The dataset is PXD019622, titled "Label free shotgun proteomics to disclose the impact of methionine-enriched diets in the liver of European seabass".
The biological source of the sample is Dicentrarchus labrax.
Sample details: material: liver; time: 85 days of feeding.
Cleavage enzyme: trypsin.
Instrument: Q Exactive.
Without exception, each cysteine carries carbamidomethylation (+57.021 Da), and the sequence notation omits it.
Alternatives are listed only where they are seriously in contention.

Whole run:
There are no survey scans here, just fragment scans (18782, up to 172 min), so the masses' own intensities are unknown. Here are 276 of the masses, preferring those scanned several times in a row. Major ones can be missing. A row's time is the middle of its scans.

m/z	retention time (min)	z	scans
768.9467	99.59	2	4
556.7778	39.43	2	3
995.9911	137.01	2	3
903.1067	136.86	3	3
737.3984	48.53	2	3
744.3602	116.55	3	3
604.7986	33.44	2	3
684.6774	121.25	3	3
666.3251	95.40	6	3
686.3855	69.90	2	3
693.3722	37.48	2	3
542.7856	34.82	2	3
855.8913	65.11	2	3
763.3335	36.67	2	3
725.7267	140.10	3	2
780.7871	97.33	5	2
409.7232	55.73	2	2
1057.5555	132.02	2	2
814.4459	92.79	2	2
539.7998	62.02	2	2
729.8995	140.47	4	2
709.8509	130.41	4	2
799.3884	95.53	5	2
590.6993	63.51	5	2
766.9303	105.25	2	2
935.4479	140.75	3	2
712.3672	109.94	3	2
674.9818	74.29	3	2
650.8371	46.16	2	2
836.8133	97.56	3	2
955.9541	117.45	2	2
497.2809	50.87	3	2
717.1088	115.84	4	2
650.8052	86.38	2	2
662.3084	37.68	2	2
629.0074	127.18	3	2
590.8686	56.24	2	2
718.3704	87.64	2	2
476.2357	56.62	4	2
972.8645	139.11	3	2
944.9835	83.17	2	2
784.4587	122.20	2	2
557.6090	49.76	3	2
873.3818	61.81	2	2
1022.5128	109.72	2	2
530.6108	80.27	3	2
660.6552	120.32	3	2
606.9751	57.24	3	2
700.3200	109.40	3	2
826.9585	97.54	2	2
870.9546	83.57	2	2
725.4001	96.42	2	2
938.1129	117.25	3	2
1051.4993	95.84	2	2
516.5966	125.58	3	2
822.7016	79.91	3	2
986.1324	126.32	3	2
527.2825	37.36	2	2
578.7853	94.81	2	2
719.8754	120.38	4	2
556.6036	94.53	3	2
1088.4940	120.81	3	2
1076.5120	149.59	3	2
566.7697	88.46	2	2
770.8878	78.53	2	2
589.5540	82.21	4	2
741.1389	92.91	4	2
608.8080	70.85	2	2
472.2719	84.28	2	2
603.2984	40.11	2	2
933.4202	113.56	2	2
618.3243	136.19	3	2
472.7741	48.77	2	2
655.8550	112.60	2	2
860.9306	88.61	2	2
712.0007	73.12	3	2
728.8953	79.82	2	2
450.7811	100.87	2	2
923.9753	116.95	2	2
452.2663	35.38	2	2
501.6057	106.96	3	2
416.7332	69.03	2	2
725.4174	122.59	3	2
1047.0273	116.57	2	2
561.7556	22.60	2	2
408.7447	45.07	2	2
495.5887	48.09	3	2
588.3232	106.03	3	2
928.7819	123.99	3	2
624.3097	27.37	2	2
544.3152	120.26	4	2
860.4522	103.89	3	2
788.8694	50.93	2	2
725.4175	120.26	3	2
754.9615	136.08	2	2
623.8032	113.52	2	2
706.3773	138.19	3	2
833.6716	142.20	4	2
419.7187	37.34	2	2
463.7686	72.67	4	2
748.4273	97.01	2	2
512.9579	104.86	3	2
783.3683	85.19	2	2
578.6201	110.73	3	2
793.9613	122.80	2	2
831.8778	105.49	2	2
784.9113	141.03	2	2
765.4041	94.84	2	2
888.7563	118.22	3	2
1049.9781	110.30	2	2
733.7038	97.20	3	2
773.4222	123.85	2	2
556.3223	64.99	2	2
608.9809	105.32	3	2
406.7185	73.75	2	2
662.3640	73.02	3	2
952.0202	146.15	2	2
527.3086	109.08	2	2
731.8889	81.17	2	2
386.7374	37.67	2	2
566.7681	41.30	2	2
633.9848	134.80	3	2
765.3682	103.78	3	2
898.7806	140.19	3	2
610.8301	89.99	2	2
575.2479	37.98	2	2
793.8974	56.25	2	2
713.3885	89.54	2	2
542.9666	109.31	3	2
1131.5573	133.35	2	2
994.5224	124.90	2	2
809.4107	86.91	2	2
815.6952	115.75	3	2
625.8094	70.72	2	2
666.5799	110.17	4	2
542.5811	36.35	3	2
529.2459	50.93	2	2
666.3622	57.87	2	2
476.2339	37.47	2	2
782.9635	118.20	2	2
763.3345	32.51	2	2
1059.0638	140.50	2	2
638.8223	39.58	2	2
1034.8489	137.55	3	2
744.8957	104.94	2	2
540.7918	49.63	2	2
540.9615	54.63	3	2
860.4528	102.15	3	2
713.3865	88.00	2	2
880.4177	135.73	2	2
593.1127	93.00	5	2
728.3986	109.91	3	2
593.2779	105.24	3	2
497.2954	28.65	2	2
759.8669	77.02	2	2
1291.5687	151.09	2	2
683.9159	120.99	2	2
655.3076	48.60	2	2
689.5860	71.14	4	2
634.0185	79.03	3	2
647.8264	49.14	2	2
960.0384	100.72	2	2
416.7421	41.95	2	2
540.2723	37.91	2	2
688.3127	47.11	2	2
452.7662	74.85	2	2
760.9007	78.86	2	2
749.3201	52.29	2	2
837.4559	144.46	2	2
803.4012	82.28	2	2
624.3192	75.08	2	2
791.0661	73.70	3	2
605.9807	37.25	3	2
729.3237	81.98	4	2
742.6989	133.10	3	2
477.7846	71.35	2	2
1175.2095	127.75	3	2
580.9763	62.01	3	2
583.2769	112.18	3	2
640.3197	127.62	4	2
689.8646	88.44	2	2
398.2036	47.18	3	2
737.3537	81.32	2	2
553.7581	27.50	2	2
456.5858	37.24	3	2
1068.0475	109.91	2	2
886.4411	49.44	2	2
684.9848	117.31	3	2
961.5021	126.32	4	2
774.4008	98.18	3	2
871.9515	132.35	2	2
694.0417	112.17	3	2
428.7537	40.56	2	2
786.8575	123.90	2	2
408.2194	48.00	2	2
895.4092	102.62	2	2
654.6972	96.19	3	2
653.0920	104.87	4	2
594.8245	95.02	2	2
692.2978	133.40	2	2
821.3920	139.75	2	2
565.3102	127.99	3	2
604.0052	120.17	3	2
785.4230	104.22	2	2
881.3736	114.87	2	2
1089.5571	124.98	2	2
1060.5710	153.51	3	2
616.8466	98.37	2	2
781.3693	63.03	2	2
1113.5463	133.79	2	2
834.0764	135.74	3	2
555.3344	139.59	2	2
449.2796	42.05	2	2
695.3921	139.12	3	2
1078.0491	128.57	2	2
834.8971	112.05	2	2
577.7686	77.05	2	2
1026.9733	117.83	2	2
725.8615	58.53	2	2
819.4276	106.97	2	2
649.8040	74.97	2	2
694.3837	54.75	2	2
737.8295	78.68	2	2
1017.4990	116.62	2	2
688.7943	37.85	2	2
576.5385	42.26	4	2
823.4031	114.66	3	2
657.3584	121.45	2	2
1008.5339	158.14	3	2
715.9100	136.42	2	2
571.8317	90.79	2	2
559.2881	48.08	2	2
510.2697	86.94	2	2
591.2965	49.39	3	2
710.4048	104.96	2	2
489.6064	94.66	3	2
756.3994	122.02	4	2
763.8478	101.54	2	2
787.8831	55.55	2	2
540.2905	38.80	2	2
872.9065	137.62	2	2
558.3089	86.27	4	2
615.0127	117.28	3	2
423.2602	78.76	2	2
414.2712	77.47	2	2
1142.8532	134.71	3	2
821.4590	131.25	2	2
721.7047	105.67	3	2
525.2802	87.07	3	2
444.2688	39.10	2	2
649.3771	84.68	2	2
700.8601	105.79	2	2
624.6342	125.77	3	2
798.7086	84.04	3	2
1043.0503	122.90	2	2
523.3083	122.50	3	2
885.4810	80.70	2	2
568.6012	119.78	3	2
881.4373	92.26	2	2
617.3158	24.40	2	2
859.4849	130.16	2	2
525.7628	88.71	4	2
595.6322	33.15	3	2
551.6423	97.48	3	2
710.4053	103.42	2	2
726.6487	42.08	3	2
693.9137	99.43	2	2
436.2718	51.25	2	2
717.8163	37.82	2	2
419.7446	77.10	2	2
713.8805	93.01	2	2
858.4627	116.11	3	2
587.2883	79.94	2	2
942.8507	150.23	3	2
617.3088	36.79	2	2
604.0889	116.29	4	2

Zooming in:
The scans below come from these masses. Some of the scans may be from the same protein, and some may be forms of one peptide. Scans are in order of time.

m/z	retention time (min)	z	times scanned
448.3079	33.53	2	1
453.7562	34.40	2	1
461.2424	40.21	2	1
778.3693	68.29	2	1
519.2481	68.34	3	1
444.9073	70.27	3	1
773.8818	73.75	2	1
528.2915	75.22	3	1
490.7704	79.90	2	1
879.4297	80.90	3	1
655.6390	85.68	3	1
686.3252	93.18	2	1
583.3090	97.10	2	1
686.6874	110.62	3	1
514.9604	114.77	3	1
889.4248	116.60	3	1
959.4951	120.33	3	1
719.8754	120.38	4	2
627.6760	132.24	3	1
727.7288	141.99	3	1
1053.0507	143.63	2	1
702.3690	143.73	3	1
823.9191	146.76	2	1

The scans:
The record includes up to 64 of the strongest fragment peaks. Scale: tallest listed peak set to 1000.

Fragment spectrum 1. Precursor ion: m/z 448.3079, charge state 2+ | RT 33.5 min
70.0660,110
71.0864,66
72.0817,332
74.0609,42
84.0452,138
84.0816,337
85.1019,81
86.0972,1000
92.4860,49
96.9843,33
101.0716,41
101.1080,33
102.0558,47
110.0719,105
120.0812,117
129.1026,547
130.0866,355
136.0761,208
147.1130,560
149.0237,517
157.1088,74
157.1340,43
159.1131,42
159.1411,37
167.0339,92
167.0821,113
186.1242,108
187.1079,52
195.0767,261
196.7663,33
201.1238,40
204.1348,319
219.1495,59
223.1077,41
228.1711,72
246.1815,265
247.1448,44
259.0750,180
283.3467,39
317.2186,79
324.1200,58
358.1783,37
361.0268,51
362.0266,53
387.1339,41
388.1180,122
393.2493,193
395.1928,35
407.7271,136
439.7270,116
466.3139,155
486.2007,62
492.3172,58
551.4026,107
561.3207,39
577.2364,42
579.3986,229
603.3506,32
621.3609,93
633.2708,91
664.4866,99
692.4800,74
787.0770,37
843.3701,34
Best match: RPLVIIGK 0.98
Peaks accounted for:
| m/z | ion |
|---|---|
| 86.0972 | imm. L/I |
| 147.1130 | y1 |
| 129.1026 | y1-H2O |
| 130.0866 | y1-NH3 |
| 84.0816 | imm. K-NH3 |
| 72.0817 | imm. V |
| 204.1348 | y2 |
| 579.3986 | b5 |
| 466.3139 | b4 |
| 70.0660 | imm. P |
| 186.1242 | y2-H2O |
| 551.4026 | a5 |
| 664.4866 | a6 |
| 317.2186 | y3 |
| 692.4800 | b6 |
| 187.1079 | y2-NH3 |
| 101.1080 | imm. K |

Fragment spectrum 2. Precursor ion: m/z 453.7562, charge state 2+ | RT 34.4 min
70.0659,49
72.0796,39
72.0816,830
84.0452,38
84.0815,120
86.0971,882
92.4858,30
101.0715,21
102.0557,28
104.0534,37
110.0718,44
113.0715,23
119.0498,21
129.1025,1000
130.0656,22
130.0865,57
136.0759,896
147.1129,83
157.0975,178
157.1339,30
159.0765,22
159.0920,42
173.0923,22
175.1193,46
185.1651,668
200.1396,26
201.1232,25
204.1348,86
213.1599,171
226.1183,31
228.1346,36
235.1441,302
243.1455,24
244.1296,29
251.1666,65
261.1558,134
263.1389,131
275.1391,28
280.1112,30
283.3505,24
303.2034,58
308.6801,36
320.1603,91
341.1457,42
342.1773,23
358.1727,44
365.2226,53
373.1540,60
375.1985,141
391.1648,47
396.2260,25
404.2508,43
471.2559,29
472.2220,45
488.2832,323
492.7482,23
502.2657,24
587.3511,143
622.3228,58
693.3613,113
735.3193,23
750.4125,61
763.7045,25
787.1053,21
Best match: GVYVLNNK 0.99
Peaks accounted for:
| m/z | ion |
|---|---|
| 129.1025 | a2 |
| 136.0759 | imm. Y |
| 86.0971 | imm. L/I |
| 72.0816 | imm. V |
| 185.1651 | int(VL-CO) |
| 488.2832 | y4 |
| 235.1441 | int(VY-CO) |
| 157.0975 | b2 |
| 213.1599 | int(VL) |
| 587.3511 | y5 |
| 375.1985 | y3 |
| 261.1558 | y2 |
| 263.1389 | int(VY) |
| 84.0815 | imm. K-NH3 |
| 320.1603 | b3 |
| 147.1129 | y1 |
| 750.4125 | y6 |
| 130.0865 | y1-NH3 |
| 358.1727 | y3-NH3 |
| 228.1346 | int(LN) |
| 471.2559 | y4-NH3 |
| 244.1296 | y2-NH3 |
| 200.1396 | int(LN-CO) |
| 243.1455 | y2-H2O |
| 342.1773 | int(LNN) |

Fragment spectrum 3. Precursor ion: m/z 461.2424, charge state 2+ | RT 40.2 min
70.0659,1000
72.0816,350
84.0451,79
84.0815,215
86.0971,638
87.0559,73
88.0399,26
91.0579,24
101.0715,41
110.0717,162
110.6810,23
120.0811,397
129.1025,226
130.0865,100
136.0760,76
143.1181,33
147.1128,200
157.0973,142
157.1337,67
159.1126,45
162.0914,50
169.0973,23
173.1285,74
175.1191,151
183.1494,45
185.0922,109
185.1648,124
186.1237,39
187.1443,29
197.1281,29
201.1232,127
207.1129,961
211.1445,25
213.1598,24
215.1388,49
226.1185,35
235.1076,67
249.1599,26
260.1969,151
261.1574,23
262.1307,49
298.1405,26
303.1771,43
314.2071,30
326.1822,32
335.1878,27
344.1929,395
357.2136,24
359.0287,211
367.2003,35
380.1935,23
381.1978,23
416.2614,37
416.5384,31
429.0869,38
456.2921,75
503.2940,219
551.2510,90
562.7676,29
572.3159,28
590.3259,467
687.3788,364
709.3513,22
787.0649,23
Best match: SFPSSLQR 0.99
Peaks accounted for:
| m/z | ion |
|---|---|
| 70.0659 | imm. P |
| 207.1129 | a2 |
| 86.0971 | imm. L/I |
| 590.3259 | y5 |
| 120.0811 | imm. F |
| 344.1929 | y6++ |
| 687.3788 | y6 |
| 503.2940 | y4 |
| 175.1191 | y1 |
| 157.0973 | int(PS-CO) |
| 201.1232 | int(SL) |
| 185.0922 | int(PS) |
| 84.0451 | imm. Q-NH3 |
| 173.1285 | int(SL-CO) |
| 235.1076 | b2 |
| 303.1771 | y2 |
| 101.0715 | imm. Q |
| 416.2614 | y3 |
| 572.3159 | y5-H2O |
| 335.1878 | y6-H2O++ |

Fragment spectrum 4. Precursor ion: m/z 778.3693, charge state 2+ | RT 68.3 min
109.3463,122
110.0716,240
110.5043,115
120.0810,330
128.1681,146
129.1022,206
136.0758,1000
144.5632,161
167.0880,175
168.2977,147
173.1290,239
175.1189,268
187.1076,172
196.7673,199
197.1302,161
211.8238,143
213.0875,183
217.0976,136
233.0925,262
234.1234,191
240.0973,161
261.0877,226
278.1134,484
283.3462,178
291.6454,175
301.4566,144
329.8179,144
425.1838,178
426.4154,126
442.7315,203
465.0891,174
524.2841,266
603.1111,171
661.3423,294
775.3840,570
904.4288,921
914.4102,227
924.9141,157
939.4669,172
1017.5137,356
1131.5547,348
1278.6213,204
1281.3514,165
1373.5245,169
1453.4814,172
Best match: YNFNIENHFTTR 0.99
Peaks accounted for:
| m/z | ion |
|---|---|
| 136.0758 | imm. Y |
| 904.4288 | y7 |
| 775.3840 | y6 |
| 278.1134 | b2 |
| 1017.5137 | y8 |
| 1131.5547 | y9 |
| 120.0810 | imm. F |
| 661.3423 | y5 |
| 175.1189 | y1 |
| 524.2841 | y4 |
| 110.0716 | imm. H |
| 261.0877 | b2-NH3 |
| 1278.6213 | y10 |
| 425.1838 | b3 |

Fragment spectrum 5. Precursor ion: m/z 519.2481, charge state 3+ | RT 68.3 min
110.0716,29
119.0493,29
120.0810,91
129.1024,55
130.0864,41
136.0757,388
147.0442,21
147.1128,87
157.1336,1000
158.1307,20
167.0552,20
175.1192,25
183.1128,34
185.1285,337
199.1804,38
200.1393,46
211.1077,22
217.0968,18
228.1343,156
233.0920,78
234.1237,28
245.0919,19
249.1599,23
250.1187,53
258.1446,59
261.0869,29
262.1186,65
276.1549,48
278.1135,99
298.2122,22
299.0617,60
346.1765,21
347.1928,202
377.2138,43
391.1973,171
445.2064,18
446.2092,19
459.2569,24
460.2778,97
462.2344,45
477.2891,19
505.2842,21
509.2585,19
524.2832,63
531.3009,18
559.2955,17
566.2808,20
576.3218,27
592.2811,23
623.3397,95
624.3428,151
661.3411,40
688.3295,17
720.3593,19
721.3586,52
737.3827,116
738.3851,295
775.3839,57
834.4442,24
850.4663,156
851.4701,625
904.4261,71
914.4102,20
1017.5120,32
The same neutral mass as scan 4, in a different charge state and at about the same time. Shared peaks include scan 4's b2, y1, y4, y5, y6, y7 and y8.
Best match: YNFNIENHFTTR 0.99
Peaks accounted for:
| m/z | ion |
|---|---|
| 136.0757 | imm. Y |
| 278.1135 | b2 |
| 120.0810 | imm. F |
| 904.4261 | y7 |
| 524.2832 | y4 |
| 775.3839 | y6 |
| 250.1187 | a2 |
| 377.2138 | y3 |
| 661.3411 | y5 |
| 1017.5120 | y8 |
| 261.0869 | b2-NH3 |
| 110.0716 | imm. H |
| 175.1192 | y1 |
| 566.2808 | y9++ |
| 509.2585 | y8++ |
| 688.3295 | y11-NH3++ |
Looks chimeric with: AILNYIAEK (2+), giving y1 147.1128, b2 185.1285, y2 276.1549, b3 298.2122, y3 347.1928, y4 460.2778, y5 623.3397, y6 737.3827, y7 850.4663

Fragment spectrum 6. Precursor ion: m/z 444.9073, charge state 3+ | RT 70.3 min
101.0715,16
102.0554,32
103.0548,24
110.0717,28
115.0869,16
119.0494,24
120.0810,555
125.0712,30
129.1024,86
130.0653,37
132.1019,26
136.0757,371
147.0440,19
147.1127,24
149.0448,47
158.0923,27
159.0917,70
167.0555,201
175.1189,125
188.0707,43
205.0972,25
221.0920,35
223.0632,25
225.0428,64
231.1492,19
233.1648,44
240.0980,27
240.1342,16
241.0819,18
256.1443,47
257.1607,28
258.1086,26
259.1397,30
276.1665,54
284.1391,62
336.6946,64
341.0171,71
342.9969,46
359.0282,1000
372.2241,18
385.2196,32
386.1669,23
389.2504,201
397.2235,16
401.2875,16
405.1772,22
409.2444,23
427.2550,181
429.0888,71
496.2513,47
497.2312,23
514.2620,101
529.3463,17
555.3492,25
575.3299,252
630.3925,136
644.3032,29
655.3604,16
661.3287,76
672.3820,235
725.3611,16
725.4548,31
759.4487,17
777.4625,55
Best match: KQQEFPWLTR 0.99
Peaks accounted for:
| m/z | ion |
|---|---|
| 120.0810 | b2-H2O++ |
| 575.3299 | y4 |
| 672.3820 | y5 |
| 389.2504 | y3 |
| 175.1189 | y1 |
| 514.2620 | b4 |
| 661.3287 | b5 |
| 159.0917 | imm. W |
| 336.6946 | y5++ |
| 276.1665 | y2 |
| 496.2513 | b4-H2O |
| 102.0554 | imm. E |
| 385.2196 | b3 |
| 259.1397 | y2-NH3 |
| 644.3032 | b5-NH3 |
| 257.1607 | b2 |
| 158.0923 | y1-NH3 |
| 386.1669 | int(QQE) |
| 497.2312 | b4-NH3 |
| 405.1772 | int(QEF) |
| 372.2241 | y3-NH3 |
| 240.1342 | b2-NH3 |
| 397.2235 | int(PWL) |
| 655.3604 | y5-NH3 |
| 101.0715 | imm. Q |

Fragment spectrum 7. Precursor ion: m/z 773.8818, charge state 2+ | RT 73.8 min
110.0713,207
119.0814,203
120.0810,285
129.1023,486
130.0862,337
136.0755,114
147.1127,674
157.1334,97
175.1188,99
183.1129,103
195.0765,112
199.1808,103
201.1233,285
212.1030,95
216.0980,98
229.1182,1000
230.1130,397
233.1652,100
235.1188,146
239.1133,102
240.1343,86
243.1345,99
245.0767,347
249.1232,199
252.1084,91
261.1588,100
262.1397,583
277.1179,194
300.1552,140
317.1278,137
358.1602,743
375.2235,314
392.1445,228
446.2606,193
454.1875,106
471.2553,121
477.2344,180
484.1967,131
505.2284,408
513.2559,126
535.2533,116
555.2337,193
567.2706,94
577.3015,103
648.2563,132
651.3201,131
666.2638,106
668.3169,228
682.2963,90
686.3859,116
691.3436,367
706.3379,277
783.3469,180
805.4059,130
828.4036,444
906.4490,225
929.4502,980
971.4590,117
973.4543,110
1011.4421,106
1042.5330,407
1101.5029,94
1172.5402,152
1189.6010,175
Best match: no peptide assigned

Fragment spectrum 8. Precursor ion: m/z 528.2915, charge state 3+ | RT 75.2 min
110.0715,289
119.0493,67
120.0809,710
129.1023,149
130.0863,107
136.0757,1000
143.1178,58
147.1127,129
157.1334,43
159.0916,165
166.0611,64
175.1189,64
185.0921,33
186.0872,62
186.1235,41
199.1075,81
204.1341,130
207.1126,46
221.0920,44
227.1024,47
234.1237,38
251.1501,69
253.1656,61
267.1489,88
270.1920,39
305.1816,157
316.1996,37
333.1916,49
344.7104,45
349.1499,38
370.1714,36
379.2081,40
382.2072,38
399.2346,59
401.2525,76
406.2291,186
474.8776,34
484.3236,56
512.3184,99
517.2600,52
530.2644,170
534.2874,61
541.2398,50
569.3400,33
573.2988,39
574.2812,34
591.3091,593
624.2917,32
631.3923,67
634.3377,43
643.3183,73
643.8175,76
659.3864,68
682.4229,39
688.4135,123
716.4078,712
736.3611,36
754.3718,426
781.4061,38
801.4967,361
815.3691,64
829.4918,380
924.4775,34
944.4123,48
Best match: LRELFGLYGQTTGK 0.99
Peaks accounted for:
| m/z | ion |
|---|---|
| 136.0757 | imm. Y |
| 716.4078 | b6 |
| 120.0809 | imm. F |
| 591.3091 | y6 |
| 754.3718 | y7 |
| 829.4918 | b7 |
| 801.4967 | a7 |
| 406.2291 | y4 |
| 305.1816 | y3 |
| 129.1023 | y1-H2O |
| 204.1341 | y2 |
| 147.1127 | y1 |
| 688.4135 | a6 |
| 130.0863 | y1-NH3 |
| 512.3184 | b4 |
| 659.3864 | b5 |
| 631.3923 | a5 |
| 186.0872 | int(GQ) |
| 534.2874 | y5 |
| 253.1656 | b2-NH3 |
| 399.2346 | b3 |
| 484.3236 | a4 |
| 517.2600 | y5-NH3 |
| 221.0920 | int(YG) |
| 186.1235 | y2-H2O |
| 573.2988 | y6-H2O |
| 270.1920 | b2 |
| 382.2072 | b3-NH3 |
| 349.1499 | int(YGQ) |
| 736.3611 | y7-H2O |
| 924.4775 | y9 |
| 574.2812 | y6-NH3 |

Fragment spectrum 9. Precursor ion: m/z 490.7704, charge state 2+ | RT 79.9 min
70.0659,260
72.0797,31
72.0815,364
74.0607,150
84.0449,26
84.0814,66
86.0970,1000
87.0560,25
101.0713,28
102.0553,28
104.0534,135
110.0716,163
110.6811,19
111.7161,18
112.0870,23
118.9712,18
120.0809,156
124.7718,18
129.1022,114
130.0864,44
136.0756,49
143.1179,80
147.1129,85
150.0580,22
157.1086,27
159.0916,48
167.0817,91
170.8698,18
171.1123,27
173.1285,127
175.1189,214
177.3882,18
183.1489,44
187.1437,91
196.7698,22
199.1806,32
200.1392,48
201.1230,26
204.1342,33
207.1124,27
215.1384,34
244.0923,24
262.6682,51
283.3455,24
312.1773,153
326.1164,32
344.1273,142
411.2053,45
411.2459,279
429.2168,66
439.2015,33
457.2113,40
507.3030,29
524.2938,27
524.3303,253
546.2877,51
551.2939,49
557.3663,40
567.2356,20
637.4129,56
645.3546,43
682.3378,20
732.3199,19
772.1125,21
Best match: (pyro)-QMTLLVHR 0.99
Peaks accounted for:
| m/z | ion |
|---|---|
| 86.0970 | imm. L/I |
| 72.0815 | imm. V |
| 411.2459 | y3 |
| 524.3303 | y4 |
| 175.1189 | y1 |
| 110.0716 | imm. H |
| 312.1773 | y2 |
| 74.0607 | imm. T |
| 344.1273 | b3 |
| 104.0534 | imm. M |
| 187.1437 | int(TL-CO) |
| 429.2168 | a4 |
| 637.4129 | y5 |
| 262.6682 | y4++ |
| 457.2113 | b4 |
| 215.1384 | int(TL) |
| 439.2015 | b4-H2O |
| 326.1164 | b3-H2O |
| 507.3030 | y4-NH3 |
| 101.0713 | imm. Q |
| 157.1086 | y1-H2O |
| 84.0449 | a1 |
| 112.0870 | imm. R-NH3 |

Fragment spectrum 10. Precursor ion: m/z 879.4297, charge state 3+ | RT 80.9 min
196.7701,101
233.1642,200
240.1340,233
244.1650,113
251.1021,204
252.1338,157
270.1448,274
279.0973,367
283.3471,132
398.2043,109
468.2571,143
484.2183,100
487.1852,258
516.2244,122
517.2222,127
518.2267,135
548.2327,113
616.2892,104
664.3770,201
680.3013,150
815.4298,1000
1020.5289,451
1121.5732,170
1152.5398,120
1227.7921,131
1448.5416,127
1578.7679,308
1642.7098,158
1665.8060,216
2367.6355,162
Best match: YDIPATPAAASPAMSATPMQPVHSPK 0.90
Peaks accounted for:
| m/z | ion |
|---|---|
| 1020.5289 | y9 |
| 279.0973 | b2 |
| 1578.7679 | y15 |
| 270.1448 | int(PAT) |
| 240.1340 | int(PAA) |
| 1665.8060 | y16 |
| 251.1021 | a2 |
| 664.3770 | y6 |
| 1121.5732 | y10 |
| 252.1338 | int(PAT-H2O) |
| 468.2571 | y4 |
| 244.1650 | y2 |
| 398.2043 | int(PAAAS) |

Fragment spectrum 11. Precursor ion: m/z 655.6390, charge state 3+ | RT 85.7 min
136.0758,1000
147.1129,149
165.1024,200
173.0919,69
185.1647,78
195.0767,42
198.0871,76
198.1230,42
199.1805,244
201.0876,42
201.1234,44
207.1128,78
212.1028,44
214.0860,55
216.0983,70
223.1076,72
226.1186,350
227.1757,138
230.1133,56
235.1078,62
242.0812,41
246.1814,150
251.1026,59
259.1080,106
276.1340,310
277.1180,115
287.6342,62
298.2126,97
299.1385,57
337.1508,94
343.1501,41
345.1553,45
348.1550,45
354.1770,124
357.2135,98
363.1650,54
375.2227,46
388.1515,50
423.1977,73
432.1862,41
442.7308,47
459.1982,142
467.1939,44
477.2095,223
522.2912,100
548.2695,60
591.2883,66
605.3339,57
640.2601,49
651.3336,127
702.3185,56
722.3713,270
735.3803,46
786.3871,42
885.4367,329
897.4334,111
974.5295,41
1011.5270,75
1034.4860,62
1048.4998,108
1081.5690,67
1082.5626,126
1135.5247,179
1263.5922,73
Best match: FQSNPQQSYYAEFEVK 0.99
Peaks accounted for:
| m/z | ion |
|---|---|
| 136.0758 | imm. Y |
| 226.1186 | int(PQ) |
| 885.4367 | y7 |
| 276.1340 | b2 |
| 722.3713 | y6 |
| 477.2095 | b4 |
| 1135.5247 | y9 |
| 246.1814 | y2 |
| 147.1129 | y1 |
| 459.1982 | b4-H2O |
| 651.3336 | y5 |
| 354.1770 | int(PQQ) |
| 277.1180 | int(EF) |
| 1048.4998 | y8 |
| 259.1080 | b2-NH3 |
| 522.2912 | y4 |
| 357.2135 | y3-H2O |
| 207.1128 | int(YA-CO) |
| 198.0871 | int(QS-H2O) |
| 1263.5922 | y10 |
| 223.1076 | int(SY-CO) |
| 216.0983 | int(QS) |
| 173.0919 | int(AE-CO) |
| 235.1078 | int(YA) |
| 251.1026 | int(SY) |
| 702.3185 | b6 |
| 363.1650 | b3 |
| 375.2227 | y3 |
| 345.1553 | b3-H2O |
| 348.1550 | int(AEF) |
| 212.1028 | int(NP) |
| 198.1230 | int(PQ-CO) |
| 201.0876 | int(AE) |

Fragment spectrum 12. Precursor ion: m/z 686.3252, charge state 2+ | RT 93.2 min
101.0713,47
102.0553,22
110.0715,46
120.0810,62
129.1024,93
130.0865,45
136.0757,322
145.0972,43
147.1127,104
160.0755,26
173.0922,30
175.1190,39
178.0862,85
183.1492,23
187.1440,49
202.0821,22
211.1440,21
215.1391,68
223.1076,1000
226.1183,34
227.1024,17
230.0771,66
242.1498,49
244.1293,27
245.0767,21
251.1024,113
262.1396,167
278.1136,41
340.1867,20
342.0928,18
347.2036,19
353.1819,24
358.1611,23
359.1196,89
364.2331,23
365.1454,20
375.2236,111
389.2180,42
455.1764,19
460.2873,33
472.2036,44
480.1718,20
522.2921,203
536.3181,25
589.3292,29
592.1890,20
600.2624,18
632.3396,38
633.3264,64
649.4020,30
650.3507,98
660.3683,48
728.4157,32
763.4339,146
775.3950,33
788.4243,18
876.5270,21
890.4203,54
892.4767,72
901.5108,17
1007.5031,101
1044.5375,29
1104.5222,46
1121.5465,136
Best match: SYNDELQFLDK 0.99
Peaks accounted for:
| m/z | ion |
|---|---|
| 223.1076 | a2 |
| 136.0757 | imm. Y |
| 522.2921 | y4 |
| 262.1396 | y2 |
| 763.4339 | y6 |
| 1121.5465 | y9 |
| 251.1024 | b2 |
| 375.2236 | y3 |
| 147.1127 | y1 |
| 1007.5031 | y8 |
| 650.3507 | y5 |
| 129.1024 | y1-H2O |
| 359.1196 | int(NDE) |
| 892.4767 | y7 |
| 230.0771 | int(ND) |
| 633.3264 | y5-NH3 |
| 120.0810 | imm. F |
| 242.1498 | int(LQ) |
| 101.0713 | imm. Q |
| 1104.5222 | y9-NH3 |
| 130.0865 | y1-NH3 |
| 472.2036 | int(NDEL) |
| 389.2180 | int(LQF) |
| 278.1136 | int(YN) |
| 632.3396 | y5-H2O |
| 244.1293 | y2-H2O |
| 358.1611 | int(DEL) |
| 202.0821 | int(ND-CO) |
| 102.0553 | imm. E |
| 245.0767 | int(DE) |
| 480.1718 | b4 |
| 365.1454 | b3 |
| 592.1890 | b5-NH3 |

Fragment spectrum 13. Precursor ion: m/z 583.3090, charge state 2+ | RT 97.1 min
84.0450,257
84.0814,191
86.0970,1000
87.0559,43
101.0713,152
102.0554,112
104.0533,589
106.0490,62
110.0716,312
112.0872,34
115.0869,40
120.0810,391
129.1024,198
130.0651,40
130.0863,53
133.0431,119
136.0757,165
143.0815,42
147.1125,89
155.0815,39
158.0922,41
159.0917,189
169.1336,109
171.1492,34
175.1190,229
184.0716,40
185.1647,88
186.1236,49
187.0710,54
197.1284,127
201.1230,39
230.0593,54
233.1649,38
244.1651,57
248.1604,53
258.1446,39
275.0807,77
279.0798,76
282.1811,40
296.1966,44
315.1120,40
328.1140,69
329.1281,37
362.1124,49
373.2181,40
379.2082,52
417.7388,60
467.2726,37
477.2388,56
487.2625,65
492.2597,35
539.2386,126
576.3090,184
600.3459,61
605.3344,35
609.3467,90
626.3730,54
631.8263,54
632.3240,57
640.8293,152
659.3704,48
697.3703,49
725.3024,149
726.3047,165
Best match: unassigned

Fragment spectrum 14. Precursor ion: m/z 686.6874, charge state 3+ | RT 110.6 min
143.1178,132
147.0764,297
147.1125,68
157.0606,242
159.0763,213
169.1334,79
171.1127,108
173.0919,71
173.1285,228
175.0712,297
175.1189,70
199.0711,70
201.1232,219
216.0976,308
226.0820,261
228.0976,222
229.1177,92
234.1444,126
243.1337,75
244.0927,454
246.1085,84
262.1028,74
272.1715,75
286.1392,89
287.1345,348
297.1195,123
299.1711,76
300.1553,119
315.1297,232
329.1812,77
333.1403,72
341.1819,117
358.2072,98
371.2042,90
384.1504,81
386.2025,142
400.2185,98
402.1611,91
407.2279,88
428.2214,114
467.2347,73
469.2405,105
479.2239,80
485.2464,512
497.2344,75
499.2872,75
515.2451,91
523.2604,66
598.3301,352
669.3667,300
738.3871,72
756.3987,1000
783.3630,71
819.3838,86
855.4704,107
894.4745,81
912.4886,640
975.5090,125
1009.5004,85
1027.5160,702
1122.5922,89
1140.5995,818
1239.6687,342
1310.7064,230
Best match: SSSASLSQAVLDGVSALGGHSK 0.99
Peaks accounted for:
| m/z | ion |
|---|---|
| 756.3987 | y8 |
| 1140.5995 | y12 |
| 1027.5160 | y11 |
| 912.4886 | y10 |
| 485.2464 | y5 |
| 244.0927 | b3-H2O |
| 598.3301 | y6 |
| 287.1345 | int(SQA) |
| 1239.6687 | y13 |
| 216.0976 | int(SQ) |
| 669.3667 | y7 |
| 147.0764 | a2 |
| 175.0712 | b2 |
| 157.0606 | b2-H2O |
| 315.1297 | b4-H2O |
| 1310.7064 | y14 |
| 173.1285 | int(SL-CO) |
| 228.0976 | int(SSA-H2O) |
| 201.1232 | int(SL) |
| 159.0763 | int(SA) |
| 386.2025 | int(SQAV) |
| 143.1178 | int(AV-CO) |
| 234.1444 | y2 |
| 428.2214 | y4 |
| 171.1127 | int(AV) |
| 855.4704 | y9 |
| 400.2185 | int(LSQA) |
| 229.1177 | int(LD) |
| 515.2451 | b6-H2O |
| 402.1611 | b5-H2O |
| 371.2042 | y3 |
| 286.1392 | int(LDG) |
| 1122.5922 | y12-H2O |
| 819.3838 | b9 |
| 1009.5004 | y11-H2O |
| 246.1085 | int(SSA) |
| 894.4745 | y10-H2O |
| 329.1812 | int(LSQ) |
| 299.1711 | int(QAV) |
| 262.1028 | b3 |
| 467.2347 | y5-H2O |
| 333.1403 | b4 |
| 738.3871 | y8-H2O |
| 147.1125 | y1 |

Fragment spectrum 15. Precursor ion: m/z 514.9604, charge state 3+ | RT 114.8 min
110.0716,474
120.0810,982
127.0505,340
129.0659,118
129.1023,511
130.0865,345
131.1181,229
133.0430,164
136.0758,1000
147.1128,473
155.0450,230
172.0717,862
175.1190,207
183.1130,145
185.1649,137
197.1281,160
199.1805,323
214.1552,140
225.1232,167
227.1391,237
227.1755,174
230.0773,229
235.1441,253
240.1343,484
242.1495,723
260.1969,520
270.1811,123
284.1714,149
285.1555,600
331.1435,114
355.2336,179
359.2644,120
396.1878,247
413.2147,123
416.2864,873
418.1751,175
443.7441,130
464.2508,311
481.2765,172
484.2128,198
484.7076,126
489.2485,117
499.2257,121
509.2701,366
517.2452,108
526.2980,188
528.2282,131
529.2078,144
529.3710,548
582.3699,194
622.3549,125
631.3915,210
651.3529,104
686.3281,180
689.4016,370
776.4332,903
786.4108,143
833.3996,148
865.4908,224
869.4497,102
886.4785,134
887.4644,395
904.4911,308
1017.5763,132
Best match: GNLQLLQSCLGVLK 0.99
Peaks accounted for:
| m/z | ion |
|---|---|
| 776.4332 | y7 |
| 416.2864 | y4 |
| 172.0717 | b2 |
| 242.1495 | int(LQ) |
| 285.1555 | b3 |
| 529.3710 | y5 |
| 260.1969 | y2 |
| 129.1023 | y1-H2O |
| 147.1128 | y1 |
| 887.4644 | y8-NH3 |
| 689.4016 | y6 |
| 509.2701 | b5-NH3 |
| 130.0865 | y1-NH3 |
| 199.1805 | int(LL-CO) |
| 904.4911 | y8 |
| 396.1878 | b4-NH3 |
| 155.0450 | b2-NH3 |
| 526.2980 | b5 |
| 355.2336 | int(LQL) |
| 418.1751 | int(SCLG) |
| 227.1755 | int(LL) |
| 133.0430 | imm. C(cam) |
| 214.1552 | int(LQ-CO) |
| 886.4785 | y8-H2O |
| 1017.5763 | y9 |
| 443.7441 | y8-H2O++ |
| 622.3549 | b6-NH3 |
| 413.2147 | b4 |
| 270.1811 | int(LGV) |
| 359.2644 | y3 |
| 331.1435 | int(CLG) |

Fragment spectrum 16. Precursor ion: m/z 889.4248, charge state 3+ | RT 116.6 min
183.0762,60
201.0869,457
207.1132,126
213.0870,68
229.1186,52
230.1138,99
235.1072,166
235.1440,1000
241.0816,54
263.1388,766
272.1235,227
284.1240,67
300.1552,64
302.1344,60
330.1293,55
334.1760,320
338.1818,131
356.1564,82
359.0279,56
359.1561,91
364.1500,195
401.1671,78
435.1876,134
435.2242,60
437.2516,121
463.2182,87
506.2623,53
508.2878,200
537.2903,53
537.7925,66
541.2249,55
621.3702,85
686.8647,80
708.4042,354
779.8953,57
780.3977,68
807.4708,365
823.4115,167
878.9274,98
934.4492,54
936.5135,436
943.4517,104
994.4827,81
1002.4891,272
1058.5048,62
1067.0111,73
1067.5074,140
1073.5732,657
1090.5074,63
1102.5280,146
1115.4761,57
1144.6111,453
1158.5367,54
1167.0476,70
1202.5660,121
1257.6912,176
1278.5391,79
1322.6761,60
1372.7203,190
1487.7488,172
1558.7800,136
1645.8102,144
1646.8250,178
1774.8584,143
Best match: VYAEAETQESADDLAHEVSLAVYR 0.99
Peaks accounted for:
| m/z | ion |
|---|---|
| 235.1440 | a2 |
| 263.1388 | b2 |
| 1073.5732 | y9 |
| 201.0869 | int(AE) |
| 1144.6111 | y10 |
| 936.5135 | y8 |
| 807.4708 | y7 |
| 708.4042 | y6 |
| 334.1760 | b3 |
| 1002.4891 | y18++ |
| 272.1235 | int(AEA) |
| 508.2878 | y4 |
| 364.1500 | int(YAE) |
| 1372.7203 | y12 |
| 1646.8250 | y15 isotope |
| 1257.6912 | y11 |
| 1487.7488 | y13 |
| 823.4115 | y15++ |
| 235.1072 | int(YA) |
| 1102.5280 | y20++ |
| 1645.8102 | y15 |
| 1774.8584 | y16 |
| 1067.5074 | y19++ isotope |
| 1558.7800 | y14 |
| 435.1876 | int(YAEA) |
| 338.1818 | y2 |
| 207.1132 | int(YA-CO) |
| 437.2516 | y3 |
| 1202.5660 | y22++ |
| 943.4517 | y17-NH3++ |
| 230.1138 | int(TQ) |
| 878.9274 | y16-H2O++ |
| 359.1561 | int(ETQ) |
| 463.2182 | b4 |
| 621.3702 | y5 |
| 686.8647 | y12++ |
| 401.1671 | int(AEAE) |
| 1067.0111 | y19++ |
| 1167.0476 | y21++ |
| 780.3977 | y14++ isotope |
| 284.1240 | int(AET-H2O) |
| 537.7925 | y9++ isotope |
| 300.1552 | int(DLA) |
| 435.2242 | a4 |
| 302.1344 | int(AET) |
| 183.0762 | int(AE-H2O) |
| 779.8953 | y14++ |
| 330.1293 | int(EAE) |
| 1158.5367 | y21-NH3++ |
| 537.2903 | y9++ |
| 229.1186 | int(DL) |

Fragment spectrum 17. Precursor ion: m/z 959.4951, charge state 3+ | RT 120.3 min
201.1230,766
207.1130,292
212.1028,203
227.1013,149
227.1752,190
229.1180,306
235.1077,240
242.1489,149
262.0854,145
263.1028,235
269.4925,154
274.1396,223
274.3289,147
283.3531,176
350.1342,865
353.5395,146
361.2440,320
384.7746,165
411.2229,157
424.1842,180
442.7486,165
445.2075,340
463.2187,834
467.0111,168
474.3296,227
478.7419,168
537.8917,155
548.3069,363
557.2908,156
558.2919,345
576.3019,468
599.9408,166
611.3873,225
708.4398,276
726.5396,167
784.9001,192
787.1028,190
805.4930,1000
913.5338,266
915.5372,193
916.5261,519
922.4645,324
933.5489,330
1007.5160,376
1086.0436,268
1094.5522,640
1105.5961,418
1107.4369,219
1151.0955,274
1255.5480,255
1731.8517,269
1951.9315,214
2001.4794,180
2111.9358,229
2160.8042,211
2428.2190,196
Best match: ISFDLLSSVALSGTNHEGDQPPHLTLK 0.99
Peaks accounted for:
| m/z | ion |
|---|---|
| 805.4930 | y7 |
| 350.1342 | int(SFD) |
| 463.2187 | b4 |
| 201.1230 | b2 |
| 1094.5522 | y21++ |
| 916.5261 | y8-NH3 |
| 576.3019 | b5 |
| 1105.5961 | y10 |
| 1007.5160 | y19++ |
| 548.3069 | a5 |
| 558.2919 | b5-H2O |
| 445.2075 | b4-H2O |
| 933.5489 | y8 |
| 922.4645 | y17++ |
| 361.2440 | y3 |
| 229.1180 | int(DL) |
| 207.1130 | int(SF-CO) |
| 708.4398 | y6 |
| 1151.0955 | y22++ |
| 1086.0436 | y21-NH3++ |
| 235.1077 | int(SF) |
| 263.1028 | int(FD) |
| 474.3296 | y4 |
| 611.3873 | y5 |
| 274.1396 | int(SSV) |
| 915.5372 | y8-H2O |
| 784.9001 | y14-H2O++ |
| 227.1752 | int(LL) |

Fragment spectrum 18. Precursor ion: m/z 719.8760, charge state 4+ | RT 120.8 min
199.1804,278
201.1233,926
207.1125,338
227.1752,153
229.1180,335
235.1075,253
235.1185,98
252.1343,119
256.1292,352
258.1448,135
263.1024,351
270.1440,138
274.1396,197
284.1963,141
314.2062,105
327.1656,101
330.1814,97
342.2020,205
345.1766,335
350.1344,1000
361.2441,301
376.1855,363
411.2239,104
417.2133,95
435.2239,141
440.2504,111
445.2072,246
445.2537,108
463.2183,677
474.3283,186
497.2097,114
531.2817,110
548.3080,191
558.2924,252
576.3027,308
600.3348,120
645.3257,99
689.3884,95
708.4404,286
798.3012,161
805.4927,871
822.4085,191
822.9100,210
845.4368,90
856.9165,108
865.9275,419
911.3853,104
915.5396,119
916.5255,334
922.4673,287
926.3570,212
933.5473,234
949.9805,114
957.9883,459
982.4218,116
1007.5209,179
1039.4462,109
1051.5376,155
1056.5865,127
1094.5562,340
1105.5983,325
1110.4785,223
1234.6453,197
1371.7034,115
The same neutral mass as scan 17, at another charge and at about the same time. The peaks in common include that scan's y4, y6, y7, y8, y10, y17++, y19++ and y21++.
Best match: ISFDLLSSVALSGTNHEGDQPPHLTLK 0.99
Peaks accounted for:
| m/z | ion |
|---|---|
| 350.1344 | int(SFD) |
| 201.1233 | b2 |
| 805.4927 | y7 |
| 463.2183 | b4 |
| 957.9883 | y18++ |
| 865.9275 | y16++ |
| 376.1855 | int(FDL) |
| 256.1292 | int(SSV-H2O) |
| 263.1024 | int(FD) |
| 1094.5562 | y21++ |
| 207.1125 | int(SF-CO) |
| 229.1180 | int(DL) |
| 345.1766 | int(SSVA) |
| 916.5255 | y8-NH3 |
| 1105.5983 | y10 |
| 576.3027 | b5 |
| 361.2441 | y3 |
| 922.4673 | y17++ |
| 708.4404 | y6 |
| 199.1804 | int(LL-CO) |
| 235.1075 | int(SF) |
| 558.2924 | b5-H2O |
| 445.2072 | b4-H2O |
| 933.5473 | y8 |
| 822.9100 | y15++ isotope |
| 342.2020 | int(DLL) |
| 1234.6453 | y11 |
| 274.1396 | int(SSV) |
| 822.4085 | y15++ |
| 548.3080 | a5 |
| 474.3283 | y4 |
| 1007.5209 | y19++ |
| 227.1752 | int(LL) |
| 284.1963 | int(VAL) |
| 435.2239 | a4 |
| 258.1448 | int(SVA) |
| 915.5396 | y8-H2O |
| 1371.7034 | y12 |
| 445.2537 | int(PPHL) |
| 856.9165 | y16-H2O++ |
| 314.2062 | int(LLS) |
| 235.1185 | int(PH) |
| 330.1814 | b3-H2O |
| 689.3884 | b6 |
| 845.4368 | b8-H2O |

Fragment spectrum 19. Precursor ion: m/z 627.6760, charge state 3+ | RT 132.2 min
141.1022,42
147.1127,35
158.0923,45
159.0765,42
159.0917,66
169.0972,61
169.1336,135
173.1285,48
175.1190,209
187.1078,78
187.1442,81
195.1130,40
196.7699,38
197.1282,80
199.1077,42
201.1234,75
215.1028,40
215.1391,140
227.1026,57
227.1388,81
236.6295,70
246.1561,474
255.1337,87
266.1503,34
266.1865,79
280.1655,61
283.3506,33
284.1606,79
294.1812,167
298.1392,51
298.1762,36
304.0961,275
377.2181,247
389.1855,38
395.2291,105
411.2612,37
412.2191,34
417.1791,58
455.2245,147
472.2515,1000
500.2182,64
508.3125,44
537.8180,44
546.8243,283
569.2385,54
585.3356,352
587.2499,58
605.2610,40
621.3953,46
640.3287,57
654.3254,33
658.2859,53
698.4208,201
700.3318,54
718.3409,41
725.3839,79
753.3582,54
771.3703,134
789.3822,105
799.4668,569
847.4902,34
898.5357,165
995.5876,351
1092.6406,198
Best match: MGDLTSIAPPVTLLPEAR 0.99
Peaks accounted for:
| m/z | ion |
|---|---|
| 472.2515 | y4 |
| 799.4668 | y7 |
| 246.1561 | y2 |
| 585.3356 | y5 |
| 995.5876 | y9 |
| 546.8243 | y10++ |
| 304.0961 | b3 |
| 175.1190 | y1 |
| 698.4208 | y6 |
| 1092.6406 | y10 |
| 294.1812 | int(PPV) |
| 898.5357 | y8 |
| 455.2245 | y4-NH3 |
| 215.1391 | int(LT) |
| 169.1336 | int(PV-CO) |
| 771.3703 | b8-H2O |
| 395.2291 | int(PPVT) |
| 789.3822 | b8 |
| 187.1442 | int(LT-CO) |
| 197.1282 | int(PV) |
| 201.1234 | int(SI) |
| 236.6295 | y4++ |
| 500.2182 | b5-H2O |
| 280.1655 | int(PVT-H2O) |
| 169.0972 | int(AP) |
| 587.2499 | b6-H2O |
| 417.1791 | b4 |
| 227.1026 | int(PE) |
| 700.3318 | b7-H2O |
| 298.1392 | int(PEA) |
| 173.1285 | int(SI-CO) |
| 621.3953 | int(PPVTLL) |
| 158.0923 | y1-NH3 |
| 508.3125 | int(PPVTL) |
| 537.8180 | y10-H2O++ |
| 141.1022 | int(AP-CO) |
| 199.1077 | int(PE-CO) |
| 718.3409 | b7 |
| 605.2610 | b6 |
| 195.1130 | int(PP) |
| 389.1855 | a4 |
| 411.2612 | int(PVTL) |
| 298.1762 | int(PVT) |
| 266.1503 | int(APP) |

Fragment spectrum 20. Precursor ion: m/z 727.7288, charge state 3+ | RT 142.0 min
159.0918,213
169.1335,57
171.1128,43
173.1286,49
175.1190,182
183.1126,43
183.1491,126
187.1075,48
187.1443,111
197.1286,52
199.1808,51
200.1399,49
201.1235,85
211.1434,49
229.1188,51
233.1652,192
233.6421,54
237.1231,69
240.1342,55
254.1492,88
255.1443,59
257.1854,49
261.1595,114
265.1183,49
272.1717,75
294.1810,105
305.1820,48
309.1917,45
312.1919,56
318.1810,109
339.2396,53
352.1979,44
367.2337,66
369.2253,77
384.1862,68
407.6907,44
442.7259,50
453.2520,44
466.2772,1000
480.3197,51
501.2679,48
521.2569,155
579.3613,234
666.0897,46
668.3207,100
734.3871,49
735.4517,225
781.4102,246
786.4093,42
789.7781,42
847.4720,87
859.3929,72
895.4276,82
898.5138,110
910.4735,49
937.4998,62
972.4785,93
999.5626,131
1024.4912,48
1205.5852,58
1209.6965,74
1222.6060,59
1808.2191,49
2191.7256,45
Best match: AGSSVVGWDIPITYGVLPPPR 0.99
Peaks accounted for:
| m/z | ion |
|---|---|
| 466.2772 | y4 |
| 579.3613 | y5 |
| 735.4517 | y7 |
| 159.0918 | imm. W |
| 175.1190 | y1 |
| 999.5626 | y9 |
| 183.1491 | int(IP-CO) |
| 898.5138 | y8 |
| 294.1810 | int(PIT-H2O) |
| 972.4785 | b10 |
| 201.1235 | int(DI-CO) |
| 369.2253 | y3 |
| 272.1717 | y2 |
| 1209.6965 | y11 |
| 859.3929 | b9 |
| 237.1231 | int(TY-CO) |
| 384.1862 | b5-H2O |
| 367.2337 | int(GVLP) |
| 255.1443 | y2-NH3 |
| 312.1919 | int(PIT) |
| 233.6421 | y4++ |
| 229.1188 | int(DI) |
| 211.1434 | int(IP) |
| 265.1183 | int(TY) |
| 187.1075 | int(SV) |
| 501.2679 | b6 |
| 352.1979 | y3-NH3 |

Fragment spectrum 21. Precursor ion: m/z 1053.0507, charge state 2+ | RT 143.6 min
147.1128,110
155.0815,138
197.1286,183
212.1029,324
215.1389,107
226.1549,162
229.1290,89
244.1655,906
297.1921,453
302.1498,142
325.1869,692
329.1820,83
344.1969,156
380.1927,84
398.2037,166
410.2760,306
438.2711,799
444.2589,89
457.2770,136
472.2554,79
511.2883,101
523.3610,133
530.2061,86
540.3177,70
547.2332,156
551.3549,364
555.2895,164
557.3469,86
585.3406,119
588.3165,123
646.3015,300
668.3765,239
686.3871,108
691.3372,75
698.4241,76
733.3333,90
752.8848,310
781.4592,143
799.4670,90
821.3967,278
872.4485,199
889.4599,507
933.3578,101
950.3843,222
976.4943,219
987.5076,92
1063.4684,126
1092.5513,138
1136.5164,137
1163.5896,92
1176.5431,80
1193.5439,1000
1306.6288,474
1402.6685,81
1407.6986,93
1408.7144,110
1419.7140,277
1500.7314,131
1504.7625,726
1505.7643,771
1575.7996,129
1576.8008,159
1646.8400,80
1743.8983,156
Best match: LTFPGGLLIGCSPGFMNVPK 0.99
Peaks accounted for:
| m/z | ion |
|---|---|
| 1193.5439 | y11 |
| 244.1655 | y2 |
| 438.2711 | int(PGGLL) |
| 325.1869 | int(PGGL) |
| 889.4599 | y8 |
| 1306.6288 | y12 |
| 551.3549 | int(PGGLLI) |
| 212.1029 | int(PGG) |
| 646.3015 | int(PGFMNV) |
| 1419.7140 | y13 |
| 668.3765 | b7-H2O |
| 976.4943 | y9 |
| 872.4485 | y17++ |
| 197.1286 | b2-H2O |
| 555.2895 | b6-H2O |
| 226.1549 | y2-H2O |
| 344.1969 | b3-H2O |
| 547.2332 | int(PGFMN) |
| 1743.8983 | y17 |
| 781.4592 | b8-H2O |
| 302.1498 | int(FPG) |
| 1136.5164 | y10 |
| 457.2770 | y4 |
| 588.3165 | y5 |
| 147.1128 | y1 |
| 686.3871 | b7 |
| 215.1389 | b2 |
| 987.5076 | y19-H2O++ |
| 799.4670 | b8 |
| 1646.8400 | y16 |

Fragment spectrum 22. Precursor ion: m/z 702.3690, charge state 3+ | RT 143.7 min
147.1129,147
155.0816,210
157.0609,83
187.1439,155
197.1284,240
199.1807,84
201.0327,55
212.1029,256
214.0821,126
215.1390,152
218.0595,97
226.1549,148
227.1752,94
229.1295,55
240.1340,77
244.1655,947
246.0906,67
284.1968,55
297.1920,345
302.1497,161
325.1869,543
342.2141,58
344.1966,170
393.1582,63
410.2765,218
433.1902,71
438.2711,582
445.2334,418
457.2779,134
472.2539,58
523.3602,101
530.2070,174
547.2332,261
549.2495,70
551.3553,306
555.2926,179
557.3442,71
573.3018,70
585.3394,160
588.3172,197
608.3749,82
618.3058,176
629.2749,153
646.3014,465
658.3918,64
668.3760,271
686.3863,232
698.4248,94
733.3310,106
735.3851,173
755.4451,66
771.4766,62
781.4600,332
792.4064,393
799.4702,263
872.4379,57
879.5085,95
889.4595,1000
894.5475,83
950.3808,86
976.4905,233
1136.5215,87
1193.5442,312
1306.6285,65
The same neutral mass as scan 21, at another charge and at about the same time. Shared peaks include scan 21's y2, y4, y5, y8, y9, y10, y11 and y12.
Best match: LTFPGGLLIGCSPGFMNVPK 0.99
Peaks accounted for:
| m/z | ion |
|---|---|
| 889.4595 | y8 |
| 244.1655 | y2 |
| 438.2711 | int(PGGLL) |
| 325.1869 | int(PGGL) |
| 646.3014 | int(PGFMNV) |
| 445.2334 | y8++ |
| 792.4064 | y7 |
| 781.4600 | b8-H2O |
| 1193.5442 | y11 |
| 551.3553 | int(PGGLLI) |
| 668.3760 | b7-H2O |
| 799.4702 | b8 |
| 547.2332 | int(PGFMN) |
| 212.1029 | int(PGG) |
| 197.1284 | b2-H2O |
| 976.4905 | y9 |
| 686.3863 | b7 |
| 155.0816 | int(PG) |
| 588.3172 | y5 |
| 555.2926 | b6-H2O |
| 735.3851 | y6 |
| 344.1966 | b3-H2O |
| 302.1497 | int(FPG) |
| 187.1439 | a2 |
| 215.1390 | b2 |
| 226.1549 | y2-H2O |
| 147.1129 | y1 |
| 457.2779 | y4 |
| 218.0595 | int(GC) |
| 227.1752 | int(LL) |
| 1136.5215 | y10 |
| 199.1807 | int(LL-CO) |
| 894.5475 | b9-H2O |
| 433.1902 | int(PGFM) |
| 573.3018 | b6 |
| 246.0906 | int(MN) |
| 1306.6285 | y12 |
| 658.3918 | a7 |
| 393.1582 | int(FMN) |
| 771.4766 | a8 |
| 284.1968 | int(GLL) |

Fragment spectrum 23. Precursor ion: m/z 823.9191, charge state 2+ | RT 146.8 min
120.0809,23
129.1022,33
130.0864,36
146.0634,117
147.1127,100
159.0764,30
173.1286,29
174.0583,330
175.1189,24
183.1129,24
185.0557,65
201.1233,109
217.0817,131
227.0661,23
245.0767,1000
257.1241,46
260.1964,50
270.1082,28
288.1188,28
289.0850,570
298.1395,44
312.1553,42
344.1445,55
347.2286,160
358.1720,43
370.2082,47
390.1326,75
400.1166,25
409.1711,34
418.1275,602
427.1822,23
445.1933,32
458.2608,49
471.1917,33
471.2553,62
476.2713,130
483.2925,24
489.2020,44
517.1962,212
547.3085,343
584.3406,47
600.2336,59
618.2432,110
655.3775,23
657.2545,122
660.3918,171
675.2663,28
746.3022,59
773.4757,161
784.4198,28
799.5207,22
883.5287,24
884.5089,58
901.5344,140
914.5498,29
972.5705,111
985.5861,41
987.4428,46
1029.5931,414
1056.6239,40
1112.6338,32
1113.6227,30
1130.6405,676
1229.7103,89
Best match: (ac)-MDEVTGAQLIAESLK 0.99
Peaks accounted for:
| m/z | ion |
|---|---|
| 245.0767 | int(DE) |
| 1130.6405 | y11 |
| 418.1275 | b3 |
| 289.0850 | b2 |
| 1029.5931 | y10 |
| 547.3085 | y5 |
| 174.0583 | b1 |
| 517.1962 | b4 |
| 660.3918 | y6 |
| 773.4757 | y7 |
| 347.2286 | y3 |
| 901.5344 | y8 |
| 217.0817 | int(ES) |
| 476.2713 | y4 |
| 657.2545 | b6-H2O |
| 146.0634 | a1 |
| 972.5705 | y9 |
| 618.2432 | b5 |
| 201.1233 | int(VT) |
| 147.1127 | y1 |
| 1229.7103 | y12 |
| 390.1326 | a3 |
| 600.2336 | b5-H2O |
| 746.3022 | b7 |
| 884.5089 | y8-NH3 |
| 344.1445 | int(DEV) |
| 260.1964 | y2 |
| 458.2608 | y4-H2O |
| 370.2082 | int(GAQL) |
| 987.4428 | b9 |
| 257.1241 | int(GAQ) |
| 489.2020 | a4 |
| 358.1720 | int(TGAQ) |
| 130.0864 | y1-NH3 |
| 129.1022 | y1-H2O |
| 445.1933 | int(DEVT) |
| 1112.6338 | y11-H2O |
| 159.0764 | int(TG) |
| 1113.6227 | y11-NH3 |
| 173.1286 | int(VT-CO) |
| 270.1082 | int(AES-H2O) |
| 675.2663 | b6 |
| 288.1188 | int(AES) |
| 400.1166 | b3-H2O |
| 183.1129 | int(VT-H2O) |
| 883.5287 | y8-H2O |
| 227.0661 | int(DE-H2O) |

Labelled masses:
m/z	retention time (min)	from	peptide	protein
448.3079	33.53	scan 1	RPLVIIGK	hacl1
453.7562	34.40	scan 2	GVYVLNNK	a variant or close relative of Complement component c3-1 (F8R8R0)
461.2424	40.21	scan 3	SFPSSLQR	Complement component c3-1 (F8R8R0)
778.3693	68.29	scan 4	YNFNIENHFTTR	Complement component c3-1 (F8R8R0)
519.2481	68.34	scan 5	YNFNIENHFTTR	Complement component c3-1 (F8R8R0)
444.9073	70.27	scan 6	KQQEFPWLTR	hacl1
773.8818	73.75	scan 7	unlabelled	-
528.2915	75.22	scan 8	LRELFGLYGQTTGK	sar1b
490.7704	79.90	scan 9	(pyro)-QMTLLVHR	RTCB
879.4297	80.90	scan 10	YDIPATPAAASPAMSATPMQPVHSPK	HCFC1A
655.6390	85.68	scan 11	FQSNPQQSYYAEFEVK	Complement component c3-1 (F8R8R0)
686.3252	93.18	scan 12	SYNDELQFLDK	RTCB
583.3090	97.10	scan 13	unlabelled	-
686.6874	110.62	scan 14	SSSASLSQAVLDGVSALGGHSK	pgm3
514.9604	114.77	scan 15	GNLQLLQSCLGVLK	PX domain-containing protein (A0A8P4GFU0)
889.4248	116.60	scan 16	VYAEAETQESADDLAHEVSLAVYR	pgm3
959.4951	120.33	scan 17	ISFDLLSSVALSGTNHEGDQPPHLTLK	etfdh
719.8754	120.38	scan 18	ISFDLLSSVALSGTNHEGDQPPHLTLK	etfdh
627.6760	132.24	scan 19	MGDLTSIAPPVTLLPEAR	hacl1
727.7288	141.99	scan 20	AGSSVVGWDIPITYGVLPPPR	HCFC1A
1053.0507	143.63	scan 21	LTFPGGLLIGCSPGFMNVPK	etfdh
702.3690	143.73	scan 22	LTFPGGLLIGCSPGFMNVPK	etfdh
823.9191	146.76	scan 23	(ac)-MDEVTGAQLIAESLK	hacl1

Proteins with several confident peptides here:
- Scans 1, 6, 19 and 23: 4 peptides of 2-hydroxyacyl-CoA lyase 1 (hacl1, A0A8C4H9B8). These scans cover residues 1-15, 205-212, 490-507 and 556-565 of its 568 residues.
- Scans 2, 3, 4, 5 and 11: 4 peptides of Complement component c3-1 (C3, F8R8R0) or of its close relatives.
- Scans 9 and 12: 2 peptides of RNA-splicing ligase RtcB homolog (RTCB, A0A8P4K0Z3). These scans cover residues 4-14 and 367-374 of its 505 residues.
- Scans 10 and 20: 2 peptides of Host cell factor 1 (HCFC1A, E6ZFQ6). These scans cover residues 181-201 and 401-426 of its 1724 residues.
- Scans 14 and 16: 2 peptides of Phosphoacetylglucosamine mutase (pgm3, A0A8C4ELL2). These scans cover residues 157-178 and 534-557 of its 570 residues.
- Scans 17, 18, 21 and 22: 2 peptides of Electron transfer flavoprotein-ubiquinone oxidoreductase (etfdh, A0A8C4HPZ1). These scans cover residues 384-403 and 521-547 of its 624 residues.